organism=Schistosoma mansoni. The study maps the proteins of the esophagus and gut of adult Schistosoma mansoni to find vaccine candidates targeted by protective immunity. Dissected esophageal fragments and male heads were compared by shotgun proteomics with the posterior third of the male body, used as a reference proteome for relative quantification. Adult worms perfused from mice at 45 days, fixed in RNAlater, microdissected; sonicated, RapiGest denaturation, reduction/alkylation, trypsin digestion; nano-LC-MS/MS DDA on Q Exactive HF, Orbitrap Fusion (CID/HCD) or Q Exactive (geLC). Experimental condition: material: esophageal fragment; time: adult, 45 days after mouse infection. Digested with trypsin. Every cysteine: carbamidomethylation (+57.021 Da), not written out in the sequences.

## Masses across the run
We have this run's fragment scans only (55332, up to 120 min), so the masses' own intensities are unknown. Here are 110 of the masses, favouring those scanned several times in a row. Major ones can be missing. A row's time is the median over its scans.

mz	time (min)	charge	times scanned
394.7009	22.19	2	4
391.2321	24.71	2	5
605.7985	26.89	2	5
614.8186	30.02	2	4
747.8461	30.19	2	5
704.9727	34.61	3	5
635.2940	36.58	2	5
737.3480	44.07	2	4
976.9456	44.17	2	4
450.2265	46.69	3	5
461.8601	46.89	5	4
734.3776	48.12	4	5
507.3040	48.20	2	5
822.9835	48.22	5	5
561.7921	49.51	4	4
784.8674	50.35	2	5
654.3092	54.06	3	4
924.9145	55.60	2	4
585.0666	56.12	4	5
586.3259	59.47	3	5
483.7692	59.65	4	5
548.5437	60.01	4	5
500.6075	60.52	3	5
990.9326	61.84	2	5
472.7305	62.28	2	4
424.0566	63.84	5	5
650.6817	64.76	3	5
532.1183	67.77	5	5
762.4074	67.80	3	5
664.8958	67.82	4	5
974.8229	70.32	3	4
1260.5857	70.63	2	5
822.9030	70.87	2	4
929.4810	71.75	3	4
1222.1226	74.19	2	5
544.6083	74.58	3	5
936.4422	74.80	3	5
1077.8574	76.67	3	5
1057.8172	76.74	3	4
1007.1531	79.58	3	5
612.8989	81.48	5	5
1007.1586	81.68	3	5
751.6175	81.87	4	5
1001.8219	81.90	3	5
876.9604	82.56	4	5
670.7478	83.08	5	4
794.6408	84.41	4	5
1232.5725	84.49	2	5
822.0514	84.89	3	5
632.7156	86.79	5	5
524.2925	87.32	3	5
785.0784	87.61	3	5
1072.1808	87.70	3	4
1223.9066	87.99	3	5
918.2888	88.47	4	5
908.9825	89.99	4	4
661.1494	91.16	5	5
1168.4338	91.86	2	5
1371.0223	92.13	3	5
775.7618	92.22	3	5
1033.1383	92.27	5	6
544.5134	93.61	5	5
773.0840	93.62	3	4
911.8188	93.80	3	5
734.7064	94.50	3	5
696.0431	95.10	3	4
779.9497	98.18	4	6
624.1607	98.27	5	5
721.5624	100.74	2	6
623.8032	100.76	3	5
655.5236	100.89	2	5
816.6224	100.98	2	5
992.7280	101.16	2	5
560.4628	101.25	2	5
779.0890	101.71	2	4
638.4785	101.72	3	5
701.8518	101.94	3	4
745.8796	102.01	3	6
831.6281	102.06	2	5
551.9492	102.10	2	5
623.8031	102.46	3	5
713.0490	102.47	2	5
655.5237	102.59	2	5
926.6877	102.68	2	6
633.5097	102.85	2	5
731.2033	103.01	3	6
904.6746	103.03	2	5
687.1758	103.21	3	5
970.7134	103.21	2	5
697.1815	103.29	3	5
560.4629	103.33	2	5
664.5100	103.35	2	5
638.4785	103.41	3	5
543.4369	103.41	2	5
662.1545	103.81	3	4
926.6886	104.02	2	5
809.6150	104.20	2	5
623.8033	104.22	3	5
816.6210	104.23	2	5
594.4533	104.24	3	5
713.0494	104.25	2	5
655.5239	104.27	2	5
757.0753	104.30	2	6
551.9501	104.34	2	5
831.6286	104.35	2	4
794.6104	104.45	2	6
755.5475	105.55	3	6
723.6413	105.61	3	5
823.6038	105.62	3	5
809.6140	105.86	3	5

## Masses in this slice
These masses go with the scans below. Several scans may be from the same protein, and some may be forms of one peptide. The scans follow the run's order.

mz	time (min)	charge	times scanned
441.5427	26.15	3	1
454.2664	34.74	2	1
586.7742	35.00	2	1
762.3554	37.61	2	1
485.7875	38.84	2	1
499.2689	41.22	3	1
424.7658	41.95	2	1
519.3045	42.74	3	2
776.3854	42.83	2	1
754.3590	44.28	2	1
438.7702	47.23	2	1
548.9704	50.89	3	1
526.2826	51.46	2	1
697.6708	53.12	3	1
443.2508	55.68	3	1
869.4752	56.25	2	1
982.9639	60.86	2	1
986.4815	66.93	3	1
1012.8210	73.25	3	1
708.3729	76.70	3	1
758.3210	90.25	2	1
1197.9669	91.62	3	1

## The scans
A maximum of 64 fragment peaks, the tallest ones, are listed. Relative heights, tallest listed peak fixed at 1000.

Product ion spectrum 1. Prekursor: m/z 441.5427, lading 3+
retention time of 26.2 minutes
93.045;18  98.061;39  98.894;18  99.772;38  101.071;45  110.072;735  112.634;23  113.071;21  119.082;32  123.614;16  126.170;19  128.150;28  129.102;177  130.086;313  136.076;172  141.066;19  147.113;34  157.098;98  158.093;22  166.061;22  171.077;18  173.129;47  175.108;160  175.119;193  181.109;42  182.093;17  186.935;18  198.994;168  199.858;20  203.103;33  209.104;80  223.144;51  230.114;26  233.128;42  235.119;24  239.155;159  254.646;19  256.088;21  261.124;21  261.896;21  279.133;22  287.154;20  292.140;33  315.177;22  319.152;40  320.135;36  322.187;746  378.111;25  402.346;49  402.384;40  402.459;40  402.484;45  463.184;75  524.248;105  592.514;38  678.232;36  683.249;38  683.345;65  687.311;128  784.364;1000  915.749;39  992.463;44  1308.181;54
Sequences that fit:
#1 TTQAHPYSDFR: 99%
Protein: Phosphatidylinositol-4-phosphate 5-kinase type I, putative (A0A5K4F5M1)
Peak annotations: Q immonium (101.07), H immonium (110.07), Y immonium (136.08), y1-NH3+ (158.09), a2+ (175.11), y1+ (175.12), internal AH-CO (181.11), b2+ (203.10), internal AH (209.10), internal TQ (230.11), internal HP (235.12), b5-H2O++ (261.12), y2+ (322.19), internal PYSD (463.18), y4+ (524.25), y5+ (687.31), y6+ (784.36), y8+ (992.46)

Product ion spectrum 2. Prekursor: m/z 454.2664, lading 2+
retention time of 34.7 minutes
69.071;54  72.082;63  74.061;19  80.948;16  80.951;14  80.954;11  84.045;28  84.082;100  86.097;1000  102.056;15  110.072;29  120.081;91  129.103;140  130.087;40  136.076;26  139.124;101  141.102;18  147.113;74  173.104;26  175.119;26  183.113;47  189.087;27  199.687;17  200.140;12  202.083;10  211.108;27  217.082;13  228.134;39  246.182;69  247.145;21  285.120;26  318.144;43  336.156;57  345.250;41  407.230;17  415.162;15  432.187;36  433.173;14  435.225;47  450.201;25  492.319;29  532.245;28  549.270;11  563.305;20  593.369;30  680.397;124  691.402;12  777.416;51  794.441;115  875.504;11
Sequences that fit:
#1 INSTFVVK: 99%
Protein: 28S ribosomal protein S36, mitochondrial (A0A5K4F8Q2)
Peak annotations: V immonium (72.08), T immonium (74.06), K-NH3 immonium (84.08), L/I immonium (86.10), F immonium (120.08), y1-H2O+ (129.10), y1-NH3+ (130.09), y1+ (147.11), internal ST (189.09), a2+ (200.14), internal NS (202.08), b2-NH3+ (211.11), b2+ (228.13), y2+ (246.18), internal FV (247.15), internal STF-H2O (318.14), internal STF (336.16), y3+ (345.25), internal STFV (435.23), internal NSTF (450.20), y4+ (492.32), y5+ (593.37), y6+ (680.40), y7-NH3+ (777.42), y7+ (794.44)

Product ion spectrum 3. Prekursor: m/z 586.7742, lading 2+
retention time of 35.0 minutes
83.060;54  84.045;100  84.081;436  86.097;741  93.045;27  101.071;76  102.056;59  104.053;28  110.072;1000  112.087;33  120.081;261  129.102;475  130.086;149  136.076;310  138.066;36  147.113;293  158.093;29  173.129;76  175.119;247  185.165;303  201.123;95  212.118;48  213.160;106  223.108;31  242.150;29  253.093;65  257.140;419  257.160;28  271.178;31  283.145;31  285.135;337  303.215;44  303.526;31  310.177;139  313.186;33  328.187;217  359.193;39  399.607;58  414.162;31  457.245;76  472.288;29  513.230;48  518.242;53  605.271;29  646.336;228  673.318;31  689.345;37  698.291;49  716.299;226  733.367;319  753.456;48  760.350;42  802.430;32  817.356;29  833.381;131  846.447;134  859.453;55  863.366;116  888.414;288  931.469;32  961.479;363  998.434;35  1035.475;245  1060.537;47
Sequences that fit:
#1 HFGASTDFYK: 99%
Protein: Protein transport protein Sec24B (A0A5K4F275)
Peak annotations: K-NH3 immonium (84.08), H immonium (110.07), F immonium (120.08), y1-H2O+ (129.10), y1-NH3+ (130.09), Y immonium (136.08), y1+ (147.11), a2+ (257.14), b2+ (285.14), y2+ (310.18), y3+ (457.25), y9++ (518.24), y5+ (673.32), b7-H2O+ (698.29), b7+ (716.30), y6+ (760.35), b8+ (863.37), y8+ (888.41), y9+ (1035.48)

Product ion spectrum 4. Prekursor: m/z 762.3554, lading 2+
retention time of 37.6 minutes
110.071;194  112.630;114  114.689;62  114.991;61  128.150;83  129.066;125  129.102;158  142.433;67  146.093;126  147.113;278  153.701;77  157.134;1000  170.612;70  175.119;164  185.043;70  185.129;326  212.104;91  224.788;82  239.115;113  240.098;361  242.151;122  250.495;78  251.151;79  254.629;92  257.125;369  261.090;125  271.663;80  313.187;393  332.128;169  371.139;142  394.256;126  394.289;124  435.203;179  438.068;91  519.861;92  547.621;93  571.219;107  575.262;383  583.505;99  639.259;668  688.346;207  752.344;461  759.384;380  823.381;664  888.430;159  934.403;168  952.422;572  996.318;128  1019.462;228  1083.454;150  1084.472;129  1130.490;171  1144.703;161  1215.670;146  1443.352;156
Sequences that fit:
#1 AIQQMEALGM[Oxidation]CQK: 99%
Protein: Small ribosomal subunit protein eS19 (G4VR71)
Peak annotations: y1-H2O+ (129.10), y1+ (147.11), a2+ (157.13), b2+ (185.13), internal IQ (242.15), internal QQ (257.13), internal ME (261.09), b3+ (313.19), internal MEA (332.13), y3+ (435.20), y5-CH4SO+ (575.26), y5+ (639.26), y6-CH4SO+ (688.35), y6+ (752.34), y7-CH4SO+ (759.38), y7+ (823.38), y8-CH4SO+ (888.43), y8+ (952.42), y9-CH4SO+ (1019.46), y9+ (1083.45)

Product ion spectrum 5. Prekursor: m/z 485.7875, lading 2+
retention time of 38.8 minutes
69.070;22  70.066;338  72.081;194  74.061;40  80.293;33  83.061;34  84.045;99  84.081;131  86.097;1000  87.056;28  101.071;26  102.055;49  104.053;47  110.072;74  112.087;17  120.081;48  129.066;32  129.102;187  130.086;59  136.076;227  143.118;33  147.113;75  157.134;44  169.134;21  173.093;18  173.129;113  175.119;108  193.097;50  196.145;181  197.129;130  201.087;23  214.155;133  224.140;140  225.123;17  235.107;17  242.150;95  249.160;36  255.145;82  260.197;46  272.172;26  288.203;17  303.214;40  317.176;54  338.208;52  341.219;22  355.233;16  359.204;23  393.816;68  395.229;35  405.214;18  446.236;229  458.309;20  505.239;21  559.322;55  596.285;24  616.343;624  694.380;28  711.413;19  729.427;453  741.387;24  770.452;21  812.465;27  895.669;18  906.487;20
Sequences that fit:
#1 QLIGISSPR: 99%
Protein: Protein transport protein Sec24B (A0A5K4F275)
Peak annotations: P immonium (70.07), Q-NH3 immonium (84.05), L/I immonium (86.10), a1+ (101.07), R-NH3 immonium (112.09), y1+ (175.12), a2+ (214.16), b2-H2O+ (224.14), b2-NH3+ (225.12), b2+ (242.15), y2-NH3+ (255.15), y2+ (272.17), b3-NH3+ (338.21), b3+ (355.23), y3+ (359.20), b4-NH3+ (395.23), y4+ (446.24), y5+ (559.32), y6+ (616.34), y7-H2O+ (711.41), y7+ (729.43)

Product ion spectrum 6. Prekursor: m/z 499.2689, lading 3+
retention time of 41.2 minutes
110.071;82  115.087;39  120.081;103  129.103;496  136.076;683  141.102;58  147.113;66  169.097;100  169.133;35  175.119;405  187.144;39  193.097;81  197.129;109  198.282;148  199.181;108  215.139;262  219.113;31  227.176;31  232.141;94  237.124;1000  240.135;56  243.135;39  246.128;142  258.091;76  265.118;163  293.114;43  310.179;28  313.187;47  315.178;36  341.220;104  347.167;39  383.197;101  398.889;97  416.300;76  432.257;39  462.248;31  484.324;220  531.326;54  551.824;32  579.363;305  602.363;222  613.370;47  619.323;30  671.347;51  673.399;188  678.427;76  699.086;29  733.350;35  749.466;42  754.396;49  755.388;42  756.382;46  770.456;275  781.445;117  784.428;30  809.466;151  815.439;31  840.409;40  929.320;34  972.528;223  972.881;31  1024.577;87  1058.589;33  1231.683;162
Sequences that fit:
#1 TYEIYGREPVLR: 90%
Protein: DNA damage-binding protein 1 (A0A3Q0KTB3)
Peak annotations: Y immonium (136.08), y1+ (175.12), a2+ (237.12), b2+ (265.12), y4+ (484.32), y9++ (551.82), y5+ (613.37), y7-NH3+ (809.47), y8-NH3+ (972.53), y10+ (1231.68)
Probably mixed in: LLPAAVVASR, 2+, precursor 498.81. Ions: b2+ (227.18), y4+ (432.26), y5+ (531.33), y6+ (602.36), y7+ (673.40), y8+ (770.46)

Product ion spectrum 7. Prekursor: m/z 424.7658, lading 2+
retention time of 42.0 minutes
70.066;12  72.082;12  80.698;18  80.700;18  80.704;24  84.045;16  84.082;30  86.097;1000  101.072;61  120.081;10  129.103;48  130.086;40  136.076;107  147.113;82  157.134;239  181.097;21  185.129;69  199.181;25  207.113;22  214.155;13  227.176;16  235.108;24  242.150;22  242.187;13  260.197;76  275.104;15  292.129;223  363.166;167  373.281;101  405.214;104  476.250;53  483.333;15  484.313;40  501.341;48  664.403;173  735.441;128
Sequences that fit:
#1 LAYQILK: 99%
Protein: Small ribosomal subunit protein eS19 (G4VR71)
Peak annotations: Q-NH3 immonium (84.05), K-NH3 immonium (84.08), L/I immonium (86.10), Q immonium (101.07), y1-H2O+ (129.10), y1-NH3+ (130.09), Y immonium (136.08), y1+ (147.11), a2+ (157.13), b2+ (185.13), internal IL-CO (199.18), internal AY-CO (207.11), internal QI-CO (214.16), internal IL (227.18), internal AY (235.11), internal QI (242.15), y2-H2O+ (242.19), y2+ (260.20), internal YQ (292.13), internal AYQ (363.17), y3+ (373.28), internal YQI (405.21), b4+ (476.25), y4-H2O+ (483.33), y4-NH3+ (484.31), y4+ (501.34), y5+ (664.40), y6+ (735.44)

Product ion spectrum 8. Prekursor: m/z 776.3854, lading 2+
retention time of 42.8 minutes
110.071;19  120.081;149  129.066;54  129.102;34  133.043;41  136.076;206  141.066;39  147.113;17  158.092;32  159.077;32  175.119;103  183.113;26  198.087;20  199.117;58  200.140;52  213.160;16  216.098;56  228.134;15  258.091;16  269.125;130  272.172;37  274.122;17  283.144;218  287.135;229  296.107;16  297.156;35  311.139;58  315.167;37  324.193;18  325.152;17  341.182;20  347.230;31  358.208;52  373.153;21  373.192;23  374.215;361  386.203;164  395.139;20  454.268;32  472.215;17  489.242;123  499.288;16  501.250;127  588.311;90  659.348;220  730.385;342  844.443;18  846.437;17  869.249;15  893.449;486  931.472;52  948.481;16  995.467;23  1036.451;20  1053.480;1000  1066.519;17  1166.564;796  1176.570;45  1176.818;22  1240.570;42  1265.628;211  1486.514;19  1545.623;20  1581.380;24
Sequences that fit:
#1 ASQVLCYAAVDAQR: 99%
Protein: DNA damage-binding protein 1 (A0A3Q0KTB3)
Peak annotations: C(cam) immonium (133.04), Y immonium (136.08), b2-H2O+ (141.07), y1-NH3+ (158.09), b2+ (159.08), y1+ (175.12), internal SQ-H2O (198.09), internal QV-CO (200.14), internal VL (213.16), internal SQ (216.10), internal QV (228.13), b3-H2O+ (269.13), internal LC (274.12), b3+ (287.14), internal SQV-H2O (297.16), internal SQV (315.17), a4+ (358.21), internal VLC (373.19), y3+ (374.22), b4+ (386.20), internal CYA (395.14), y4-NH3+ (472.22), y4+ (489.24), b5+ (499.29), internal QVLC (501.25), y5+ (588.31), y6+ (659.35), y7+ (730.39), y8+ (893.45), y9-NH3+ (1036.45), y9+ (1053.48), y10+ (1166.56), y11+ (1265.63)

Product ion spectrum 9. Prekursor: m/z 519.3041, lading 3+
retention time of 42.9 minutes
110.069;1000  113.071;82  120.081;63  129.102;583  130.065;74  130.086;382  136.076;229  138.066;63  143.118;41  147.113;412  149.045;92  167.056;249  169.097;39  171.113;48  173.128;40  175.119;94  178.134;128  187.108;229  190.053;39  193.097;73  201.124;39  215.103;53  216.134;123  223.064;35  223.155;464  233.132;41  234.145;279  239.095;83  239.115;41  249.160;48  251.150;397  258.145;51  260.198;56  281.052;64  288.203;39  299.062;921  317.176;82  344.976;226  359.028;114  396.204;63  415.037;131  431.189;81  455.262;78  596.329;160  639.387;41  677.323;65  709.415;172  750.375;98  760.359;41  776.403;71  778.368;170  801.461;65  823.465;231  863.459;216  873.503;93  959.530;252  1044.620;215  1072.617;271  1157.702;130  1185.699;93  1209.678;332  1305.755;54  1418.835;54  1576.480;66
Sequences that fit:
#1 HLYIRPTGLTGLSK: 90%
Protein: Small ribosomal subunit protein eS19 (G4VR71)
Peak annotations: H immonium (110.07), y1-H2O+ (129.10), y1-NH3+ (130.09), Y immonium (136.08), y1+ (147.11), y2-H2O+ (216.13), a2+ (223.16), y2+ (234.15), b2+ (251.15), internal GLS (258.15), b3-H2O+ (396.20), y9+ (873.50), b11+ (1209.68), y12+ (1305.76), y13+ (1418.84)

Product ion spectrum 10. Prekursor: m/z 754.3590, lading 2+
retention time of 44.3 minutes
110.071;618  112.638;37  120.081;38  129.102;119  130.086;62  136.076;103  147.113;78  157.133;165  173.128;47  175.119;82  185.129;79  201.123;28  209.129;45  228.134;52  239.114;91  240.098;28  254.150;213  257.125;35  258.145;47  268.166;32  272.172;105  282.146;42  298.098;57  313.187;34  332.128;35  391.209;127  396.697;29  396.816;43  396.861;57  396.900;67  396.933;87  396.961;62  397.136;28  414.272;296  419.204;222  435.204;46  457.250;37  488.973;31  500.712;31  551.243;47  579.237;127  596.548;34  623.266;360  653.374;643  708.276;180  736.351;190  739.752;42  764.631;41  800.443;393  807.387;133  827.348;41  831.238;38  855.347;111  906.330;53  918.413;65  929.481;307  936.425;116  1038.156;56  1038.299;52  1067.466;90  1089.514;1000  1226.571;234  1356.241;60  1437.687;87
Relative to scan 4, the neutral mass is about 15.99 Da lighter. Recurring here: scan 4's b2+, b3+, y1+ and y3+. Shifted by that mass: scan 4's y5+ to 623.27, y6+ to 736.35, y7+ to 807.39, y8+ to 936.43, y9+ to 1067.47.
Sequences that fit:
#1 AIQQMEALGMCQK: 99%
Protein: Small ribosomal subunit protein eS19 (G4VR71)
Peak annotations: y1-H2O+ (129.10), y1-NH3+ (130.09), y1+ (147.11), a2+ (157.13), b2+ (185.13), y2-NH3+ (258.15), b3+ (313.19), y3+ (435.20), y5+ (623.27), y6+ (736.35), y7+ (807.39), y8-H2O+ (918.41), y8+ (936.43), y9+ (1067.47)

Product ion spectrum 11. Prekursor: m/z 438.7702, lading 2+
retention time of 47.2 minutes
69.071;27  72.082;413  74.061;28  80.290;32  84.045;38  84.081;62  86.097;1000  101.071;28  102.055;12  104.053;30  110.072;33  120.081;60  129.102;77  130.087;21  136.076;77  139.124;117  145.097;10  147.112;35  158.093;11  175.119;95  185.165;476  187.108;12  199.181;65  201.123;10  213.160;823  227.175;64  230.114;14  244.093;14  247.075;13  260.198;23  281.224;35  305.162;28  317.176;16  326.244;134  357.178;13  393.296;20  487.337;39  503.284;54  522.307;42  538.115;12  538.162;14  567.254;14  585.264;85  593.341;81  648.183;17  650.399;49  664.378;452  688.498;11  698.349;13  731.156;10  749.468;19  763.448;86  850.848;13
Sequences that fit:
#1 IVAASLFR: 98%
Protein: DNA damage-binding protein 1 (A0A3Q0KTB3)
Peak annotations: V immonium (72.08), L/I immonium (86.10), F immonium (120.08), y1-NH3+ (158.09), y1+ (175.12), a2+ (185.17), internal SL (201.12), b2+ (213.16), internal AAS (230.11), y2-NH3+ (305.16), y4+ (522.31), y5+ (593.34), y6+ (664.38), y7+ (763.45)

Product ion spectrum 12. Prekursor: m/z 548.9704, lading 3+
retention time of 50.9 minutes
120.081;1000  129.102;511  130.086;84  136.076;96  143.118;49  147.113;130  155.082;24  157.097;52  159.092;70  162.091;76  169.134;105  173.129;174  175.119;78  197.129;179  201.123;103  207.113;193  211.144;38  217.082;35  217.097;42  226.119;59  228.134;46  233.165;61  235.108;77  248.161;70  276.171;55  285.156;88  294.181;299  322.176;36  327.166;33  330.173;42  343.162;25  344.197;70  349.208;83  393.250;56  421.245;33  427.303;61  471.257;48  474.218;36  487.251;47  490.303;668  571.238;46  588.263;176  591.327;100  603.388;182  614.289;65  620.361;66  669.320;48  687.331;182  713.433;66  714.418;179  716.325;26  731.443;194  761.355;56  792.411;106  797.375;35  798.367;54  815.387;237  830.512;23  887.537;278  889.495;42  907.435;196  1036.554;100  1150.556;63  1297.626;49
Sequences that fit:
#1 TDKENVAGVQLPVFK: 99%
Protein: Putative atp synthase subunit d (G4VGY6)
Peak annotations: F immonium (120.08), y1-H2O+ (129.10), y1-NH3+ (130.09), y1+ (147.11), internal GV (157.10), y3++ (197.13), internal LP (211.14), b2+ (217.08), internal VQ (228.13), y2-H2O+ (276.17), internal NVA (285.16), y2+ (294.18), b3-H2O+ (327.17), internal ENV (343.16), internal PVF (344.20), y3+ (393.25), internal KENV (471.26), b4+ (474.22), y4+ (490.30), b5-NH3+ (571.24), b5+ (588.26), y5+ (603.39), b6-H2O+ (669.32), b6+ (687.33), y6-NH3+ (714.42), y6+ (731.44), b8-H2O+ (797.38), b8-NH3+ (798.37), b8+ (815.39), y7+ (830.51), y8+ (887.54)

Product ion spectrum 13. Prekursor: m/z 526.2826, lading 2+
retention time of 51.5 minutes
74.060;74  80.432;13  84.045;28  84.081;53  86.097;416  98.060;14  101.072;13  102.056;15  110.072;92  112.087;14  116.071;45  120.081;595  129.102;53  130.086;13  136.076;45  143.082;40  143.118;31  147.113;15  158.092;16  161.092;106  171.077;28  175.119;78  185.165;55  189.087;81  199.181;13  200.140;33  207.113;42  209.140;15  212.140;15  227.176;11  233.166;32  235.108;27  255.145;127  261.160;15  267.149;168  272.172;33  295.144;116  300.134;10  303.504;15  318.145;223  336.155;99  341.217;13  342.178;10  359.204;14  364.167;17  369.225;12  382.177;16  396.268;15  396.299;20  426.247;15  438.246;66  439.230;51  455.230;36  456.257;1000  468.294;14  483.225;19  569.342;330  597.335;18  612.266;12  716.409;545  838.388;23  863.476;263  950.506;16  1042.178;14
Sequences that fit:
#1 TSFLTGVNGR: 40%
Peak annotations: a1+ (74.06), L/I immonium (86.10), R-NH3 immonium (112.09), F immonium (120.08), y1-NH3+ (158.09), a2+ (161.09), b2-H2O+ (171.08), y1+ (175.12), b2+ (189.09), internal SF-CO (207.11), internal FL-CO (233.17), internal SF (235.11), internal FL (261.16), b3-H2O+ (318.15), b3+ (336.16), y7+ (716.41), y8+ (863.48), y9+ (950.51)

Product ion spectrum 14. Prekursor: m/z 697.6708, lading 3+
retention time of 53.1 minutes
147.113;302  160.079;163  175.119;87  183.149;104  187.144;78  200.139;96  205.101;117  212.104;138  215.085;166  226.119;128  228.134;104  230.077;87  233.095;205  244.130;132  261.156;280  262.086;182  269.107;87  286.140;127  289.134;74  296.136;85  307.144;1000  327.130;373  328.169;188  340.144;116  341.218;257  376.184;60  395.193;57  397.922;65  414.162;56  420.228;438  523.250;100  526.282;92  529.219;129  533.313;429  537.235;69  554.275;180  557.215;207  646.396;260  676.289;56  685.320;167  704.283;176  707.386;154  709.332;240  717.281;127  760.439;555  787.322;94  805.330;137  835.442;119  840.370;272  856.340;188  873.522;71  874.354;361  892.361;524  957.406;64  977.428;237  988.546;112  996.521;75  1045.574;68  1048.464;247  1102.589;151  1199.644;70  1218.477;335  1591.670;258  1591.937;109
Sequences that fit:
#1 TCTGHFTSPNDLNLLICK: 99%
Protein: DNA damage-binding protein 1 (A0A3Q0KTB3)
Peak annotations: y1+ (147.11), internal LN-CO (200.14), internal PN (212.10), internal LN (228.13), internal ND (230.08), b2+ (262.09), internal TSP (286.14), y2-H2O+ (289.13), internal TGH (296.14), y2+ (307.14), internal PND (327.13), internal LNL (341.22), internal SPND (414.16), y3+ (420.23), a5+ (529.22), y4+ (533.31), b5+ (557.22), y5+ (646.40), a6+ (676.29), b6+ (704.28), y6+ (760.44), b7-H2O+ (787.32), b7+ (805.33), y7+ (873.52), b8-H2O+ (874.35), b8+ (892.36), y8+ (988.55), y9+ (1102.59), y10+ (1199.64), b11+ (1218.48)

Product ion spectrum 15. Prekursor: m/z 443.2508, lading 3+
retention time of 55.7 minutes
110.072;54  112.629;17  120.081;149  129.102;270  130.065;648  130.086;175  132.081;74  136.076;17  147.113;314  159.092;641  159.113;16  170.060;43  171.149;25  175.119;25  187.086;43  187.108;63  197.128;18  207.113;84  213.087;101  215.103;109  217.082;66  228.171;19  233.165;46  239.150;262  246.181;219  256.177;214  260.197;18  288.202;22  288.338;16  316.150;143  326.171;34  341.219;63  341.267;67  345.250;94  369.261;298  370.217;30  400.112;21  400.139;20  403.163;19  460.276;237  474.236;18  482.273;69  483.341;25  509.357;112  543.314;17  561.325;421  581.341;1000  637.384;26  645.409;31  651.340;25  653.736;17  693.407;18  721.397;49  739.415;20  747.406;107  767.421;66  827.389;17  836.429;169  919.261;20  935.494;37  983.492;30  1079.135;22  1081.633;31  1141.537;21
Sequences that fit:
#1 VRLPDWTDVVK: 99%
Protein: Small ribosomal subunit protein eS19 (G4VR71)
Peak annotations: b2-NH3++ (120.08), y1-H2O+ (129.10), y1-NH3+ (130.09), y1+ (147.11), W immonium (159.09), internal DV-CO (187.11), internal PD (213.09), internal DV (215.10), internal TD (217.08), y2-H2O+ (228.17), b2-NH3+ (239.15), y2+ (246.18), b2+ (256.18), internal TDV (316.15), internal LPD (326.17), a3+ (341.27), y3+ (345.25), b3+ (369.26), internal DWT (403.16), y4+ (460.28), internal RLPD (482.27), y5-H2O+ (543.31), y5+ (561.33), b5+ (581.34), y6+ (747.41), b6+ (767.42), b8+ (983.49)

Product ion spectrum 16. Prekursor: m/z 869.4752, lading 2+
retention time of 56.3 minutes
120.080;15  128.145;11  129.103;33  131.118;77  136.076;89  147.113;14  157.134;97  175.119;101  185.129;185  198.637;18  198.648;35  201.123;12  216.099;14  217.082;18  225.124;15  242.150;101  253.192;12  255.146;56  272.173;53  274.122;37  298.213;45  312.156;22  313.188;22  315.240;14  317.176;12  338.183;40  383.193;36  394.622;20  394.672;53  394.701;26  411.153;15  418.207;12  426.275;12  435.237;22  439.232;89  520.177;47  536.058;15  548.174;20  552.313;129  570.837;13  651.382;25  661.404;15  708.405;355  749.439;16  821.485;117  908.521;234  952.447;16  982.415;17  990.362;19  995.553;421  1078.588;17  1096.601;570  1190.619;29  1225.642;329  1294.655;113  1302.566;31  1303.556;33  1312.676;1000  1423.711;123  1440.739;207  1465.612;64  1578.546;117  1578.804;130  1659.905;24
Sequences that fit:
#1 LALQSETSSLGVITYR: 99%
Protein: DNA damage-binding protein 1 (A0A3Q0KTB3)
Peak annotations: Y immonium (136.08), a2+ (157.13), y1+ (175.12), b2+ (185.13), internal SL (201.12), internal QS (216.10), internal SE (217.08), internal LQ (242.15), b3+ (298.21), internal ALQ (313.19), y2+ (338.18), b4+ (426.28), y3+ (439.23), y4+ (552.31), y5+ (651.38), y6+ (708.41), y7+ (821.49), y8+ (908.52), y9+ (995.55), y10-H2O+ (1078.59), y10+ (1096.60), y11+ (1225.64), y12-H2O+ (1294.66), y12+ (1312.68), y13-NH3+ (1423.71), y13+ (1440.74)

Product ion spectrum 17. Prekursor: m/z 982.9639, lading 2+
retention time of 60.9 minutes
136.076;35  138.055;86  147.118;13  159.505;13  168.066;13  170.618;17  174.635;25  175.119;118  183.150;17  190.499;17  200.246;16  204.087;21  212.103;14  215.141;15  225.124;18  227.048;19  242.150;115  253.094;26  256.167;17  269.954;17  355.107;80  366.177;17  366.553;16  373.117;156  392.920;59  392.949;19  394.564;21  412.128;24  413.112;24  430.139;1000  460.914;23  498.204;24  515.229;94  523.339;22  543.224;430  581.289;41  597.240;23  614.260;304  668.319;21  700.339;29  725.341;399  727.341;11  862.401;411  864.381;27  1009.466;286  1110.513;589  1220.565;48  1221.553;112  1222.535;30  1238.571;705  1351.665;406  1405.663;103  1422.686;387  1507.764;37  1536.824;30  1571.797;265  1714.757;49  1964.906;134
Sequences that fit:
#1 CTQ[Ammonia-loss]GLAIQTFHGSCFVR: 60%
Protein: Protein transport protein Sec24B (A0A5K4F275), if the peptide is right
Peak annotations: y1+ (175.12), internal IQ (242.15), b3-H2O+ (355.11), b3+ (373.12), b4-H2O+ (412.13), b4-NH3+ (413.11), b4+ (430.14), a5+ (515.23), b5+ (543.22), y4+ (581.29), b6-NH3+ (597.24), b6+ (614.26), y5+ (668.32), y6+ (725.34), b7+ (727.34), y7+ (862.40), y8+ (1009.47), y9+ (1110.51), y10-H2O+ (1220.57), y10-NH3+ (1221.55), y10+ (1238.57), y11+ (1351.67), y12-NH3+ (1405.66), y12+ (1422.69), precursor+ (1964.91)

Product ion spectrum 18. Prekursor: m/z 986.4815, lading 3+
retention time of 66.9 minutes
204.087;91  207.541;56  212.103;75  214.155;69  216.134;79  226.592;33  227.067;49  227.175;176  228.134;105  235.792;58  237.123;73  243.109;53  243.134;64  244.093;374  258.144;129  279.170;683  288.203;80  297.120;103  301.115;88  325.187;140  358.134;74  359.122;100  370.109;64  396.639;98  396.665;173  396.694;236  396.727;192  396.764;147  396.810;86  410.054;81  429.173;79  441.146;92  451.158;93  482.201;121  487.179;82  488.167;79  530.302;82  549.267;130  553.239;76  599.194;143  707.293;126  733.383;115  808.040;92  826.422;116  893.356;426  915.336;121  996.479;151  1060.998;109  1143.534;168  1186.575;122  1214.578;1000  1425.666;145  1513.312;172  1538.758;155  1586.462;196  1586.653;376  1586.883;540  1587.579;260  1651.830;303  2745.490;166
Sequences that fit:
#1 SKGFELASADHAPNILNQDENEGQILF: 90%
Protein: Putative atp synthase subunit d (G4VGY6)
Peak annotations: b2+ (216.13), y2+ (279.17), internal NEG (301.12), internal PNI (325.19), internal NQD (358.13), internal DEN (359.12), internal NEGQ (429.17), internal NQDE (487.18), b5+ (549.27), b7+ (733.38), b16++ (826.42), b19-NH3++ (996.48), b20-NH3++ (1061.00), b11+ (1143.53), a12+ (1186.58), b12+ (1214.58), b14+ (1425.67), b15+ (1538.76), b16+ (1651.83)

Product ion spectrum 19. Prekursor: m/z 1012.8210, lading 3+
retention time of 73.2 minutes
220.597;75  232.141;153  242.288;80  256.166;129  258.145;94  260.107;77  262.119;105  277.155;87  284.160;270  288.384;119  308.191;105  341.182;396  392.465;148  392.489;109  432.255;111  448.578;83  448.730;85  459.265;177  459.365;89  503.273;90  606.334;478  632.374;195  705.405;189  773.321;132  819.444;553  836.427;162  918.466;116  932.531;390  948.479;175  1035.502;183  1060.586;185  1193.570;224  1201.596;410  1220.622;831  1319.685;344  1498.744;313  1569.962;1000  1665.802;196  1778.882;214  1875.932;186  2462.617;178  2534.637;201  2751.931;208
Sequences that fit:
#1 LYMVHLLSEDISAAANN[Deamidated]GTSNSDSLSAVR: 75%
#2 LYMVHLLSEDISAAAN[Deamidated]NGTSNSDSLSAVR: 15%
Protein: DNA damage-binding protein 1 (A0A3Q0KTB3)
Peak annotations for the leading candidate: b2+ (277.16), y4+ (432.26), y6+ (632.37), y9+ (948.48), y10+ (1035.50), y12+ (1193.57), b10+ (1201.60)

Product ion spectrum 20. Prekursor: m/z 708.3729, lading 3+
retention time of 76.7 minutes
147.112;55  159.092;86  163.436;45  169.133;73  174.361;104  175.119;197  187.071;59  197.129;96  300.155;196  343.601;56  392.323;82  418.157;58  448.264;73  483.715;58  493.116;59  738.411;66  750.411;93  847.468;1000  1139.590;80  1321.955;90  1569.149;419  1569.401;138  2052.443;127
Sequences that fit:
#1 LADVLEPVFYEPGEYIIR: 90%
Protein: Serine/threonine kinase (A0A3Q0KPR9)
Peak annotations: internal PV-CO (169.13), y1+ (175.12), internal AD (187.07), internal PV (197.13), b3+ (300.16), b7+ (738.41), y6+ (750.41), y7+ (847.47), y9+ (1139.59)

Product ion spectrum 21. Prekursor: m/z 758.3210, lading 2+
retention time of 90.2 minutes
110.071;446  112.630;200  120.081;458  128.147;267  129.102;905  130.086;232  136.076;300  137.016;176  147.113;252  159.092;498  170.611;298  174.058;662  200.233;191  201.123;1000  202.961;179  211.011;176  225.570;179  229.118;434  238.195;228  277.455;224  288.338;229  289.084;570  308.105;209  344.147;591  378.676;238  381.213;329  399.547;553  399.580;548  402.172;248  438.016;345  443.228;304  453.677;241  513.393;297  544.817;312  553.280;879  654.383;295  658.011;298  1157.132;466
Sequences that fit:
#1 [Acetyl]-MDLDEWMFCVK: 99%
Protein: Serine/threonine-protein phosphatase (G4VCC1)
Peak annotations: F immonium (120.08), y1-H2O+ (129.10), y1-NH3+ (130.09), y1+ (147.11), W immonium (159.09), b1+ (174.06), b2+ (289.08), internal DLD (344.15), b3+ (402.17), y4+ (553.28)

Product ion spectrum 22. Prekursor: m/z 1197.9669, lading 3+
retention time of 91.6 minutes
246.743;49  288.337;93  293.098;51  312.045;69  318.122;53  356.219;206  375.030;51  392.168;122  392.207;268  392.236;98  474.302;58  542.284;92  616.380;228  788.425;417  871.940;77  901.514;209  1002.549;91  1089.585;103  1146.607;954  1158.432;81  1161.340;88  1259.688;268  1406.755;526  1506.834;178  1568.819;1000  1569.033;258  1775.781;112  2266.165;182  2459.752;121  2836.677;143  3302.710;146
Sequences that fit:
#1 IELLGETATPESIAYLDNGVVFIGSTLGDSQLIR: 90%
Protein: DNA damage-binding protein 1 (A0A3Q0KTB3)
Peak annotations: b3+ (356.22), y5+ (616.38), y7+ (788.43), y8+ (901.51), y9+ (1002.55), y10+ (1089.59), y11+ (1146.61), y12+ (1259.69), y13+ (1406.76)

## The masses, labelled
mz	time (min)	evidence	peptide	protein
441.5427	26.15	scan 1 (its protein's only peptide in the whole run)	TTQAHPYSDFR	Phosphatidylinositol-4-phosphate 5-kinase type I, putative (A0A5K4F5M1) (rests on one peptide)
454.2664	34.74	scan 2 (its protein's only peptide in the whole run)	INSTFVVK	28S ribosomal protein S36, mitochondrial (A0A5K4F8Q2) (rests on one peptide)
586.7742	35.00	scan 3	HFGASTDFYK	Protein transport protein Sec24B (A0A5K4F275)
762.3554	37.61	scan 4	AIQQMEALGM[Oxidation]CQK	Small ribosomal subunit protein eS19 (G4VR71)
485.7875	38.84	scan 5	QLIGISSPR	Protein transport protein Sec24B (A0A5K4F275)
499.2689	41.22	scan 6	TYEIYGREPVLR	DNA damage-binding protein 1 (A0A3Q0KTB3)
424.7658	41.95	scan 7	LAYQILK	Small ribosomal subunit protein eS19 (G4VR71)
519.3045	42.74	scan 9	HLYIRPTGLTGLSK	Small ribosomal subunit protein eS19 (G4VR71)
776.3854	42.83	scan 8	ASQVLCYAAVDAQR	DNA damage-binding protein 1 (A0A3Q0KTB3)
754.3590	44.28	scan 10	AIQQMEALGMCQK	Small ribosomal subunit protein eS19 (G4VR71)
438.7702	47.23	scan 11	IVAASLFR	DNA damage-binding protein 1 (A0A3Q0KTB3)
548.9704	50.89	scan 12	TDKENVAGVQLPVFK	Putative atp synthase subunit d (G4VGY6)
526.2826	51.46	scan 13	TSFLTGVNGR (only a guess)	-
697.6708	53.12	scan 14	TCTGHFTSPNDLNLLICK	DNA damage-binding protein 1 (A0A3Q0KTB3)
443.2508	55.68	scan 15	VRLPDWTDVVK	Small ribosomal subunit protein eS19 (G4VR71)
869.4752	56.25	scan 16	LALQSETSSLGVITYR	DNA damage-binding protein 1 (A0A3Q0KTB3)
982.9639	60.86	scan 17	CTQ[Ammonia-loss]GLAIQTFHGSCFVR (uncertain)	Protein transport protein Sec24B (A0A5K4F275), if the peptide is right
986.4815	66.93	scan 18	SKGFELASADHAPNILNQDENEGQILF	Putative atp synthase subunit d (G4VGY6)
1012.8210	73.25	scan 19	LYMVHLLSEDISAAANN[Deamidated]GTSNSDSLSAVR (uncertain)	DNA damage-binding protein 1 (A0A3Q0KTB3)
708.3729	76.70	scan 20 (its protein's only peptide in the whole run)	LADVLEPVFYEPGEYIIR	Serine/threonine kinase (A0A3Q0KPR9) (rests on one peptide)
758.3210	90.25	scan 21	[Acetyl]-MDLDEWMFCVK	Serine/threonine-protein phosphatase (G4VCC1)
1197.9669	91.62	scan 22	IELLGETATPESIAYLDNGVVFIGSTLGDSQLIR	DNA damage-binding protein 1 (A0A3Q0KTB3)

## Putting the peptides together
- Scans 3 and 5: 2 peptides of Protein transport protein Sec24B (A0A5K4F275). These scans cover residues 708-717 and 1124-1132 of its 1230 residues. Scan 17 may belong here too.
- Scans 4, 7, 9, 10 and 15: 4 peptides of Small ribosomal subunit protein eS19 (G4VR71). These scans cover residues 28-38, 63-76, 102-114 and 133-139 of its 142 residues.
- Scans 6, 8, 11, 14, 16, 19 and 22: 7 peptides of DNA damage-binding protein 1 (A0A3Q0KTB3). These scans cover residues 18-35, 61-68, 204-215, 268-281, 291-319, 325-358 and 805-820 of its 1338 residues.
- Scans 12 and 18: 2 peptides of Putative atp synthase subunit d (G4VGY6). These scans cover residues 98-112 and 224-250 of its 250 residues.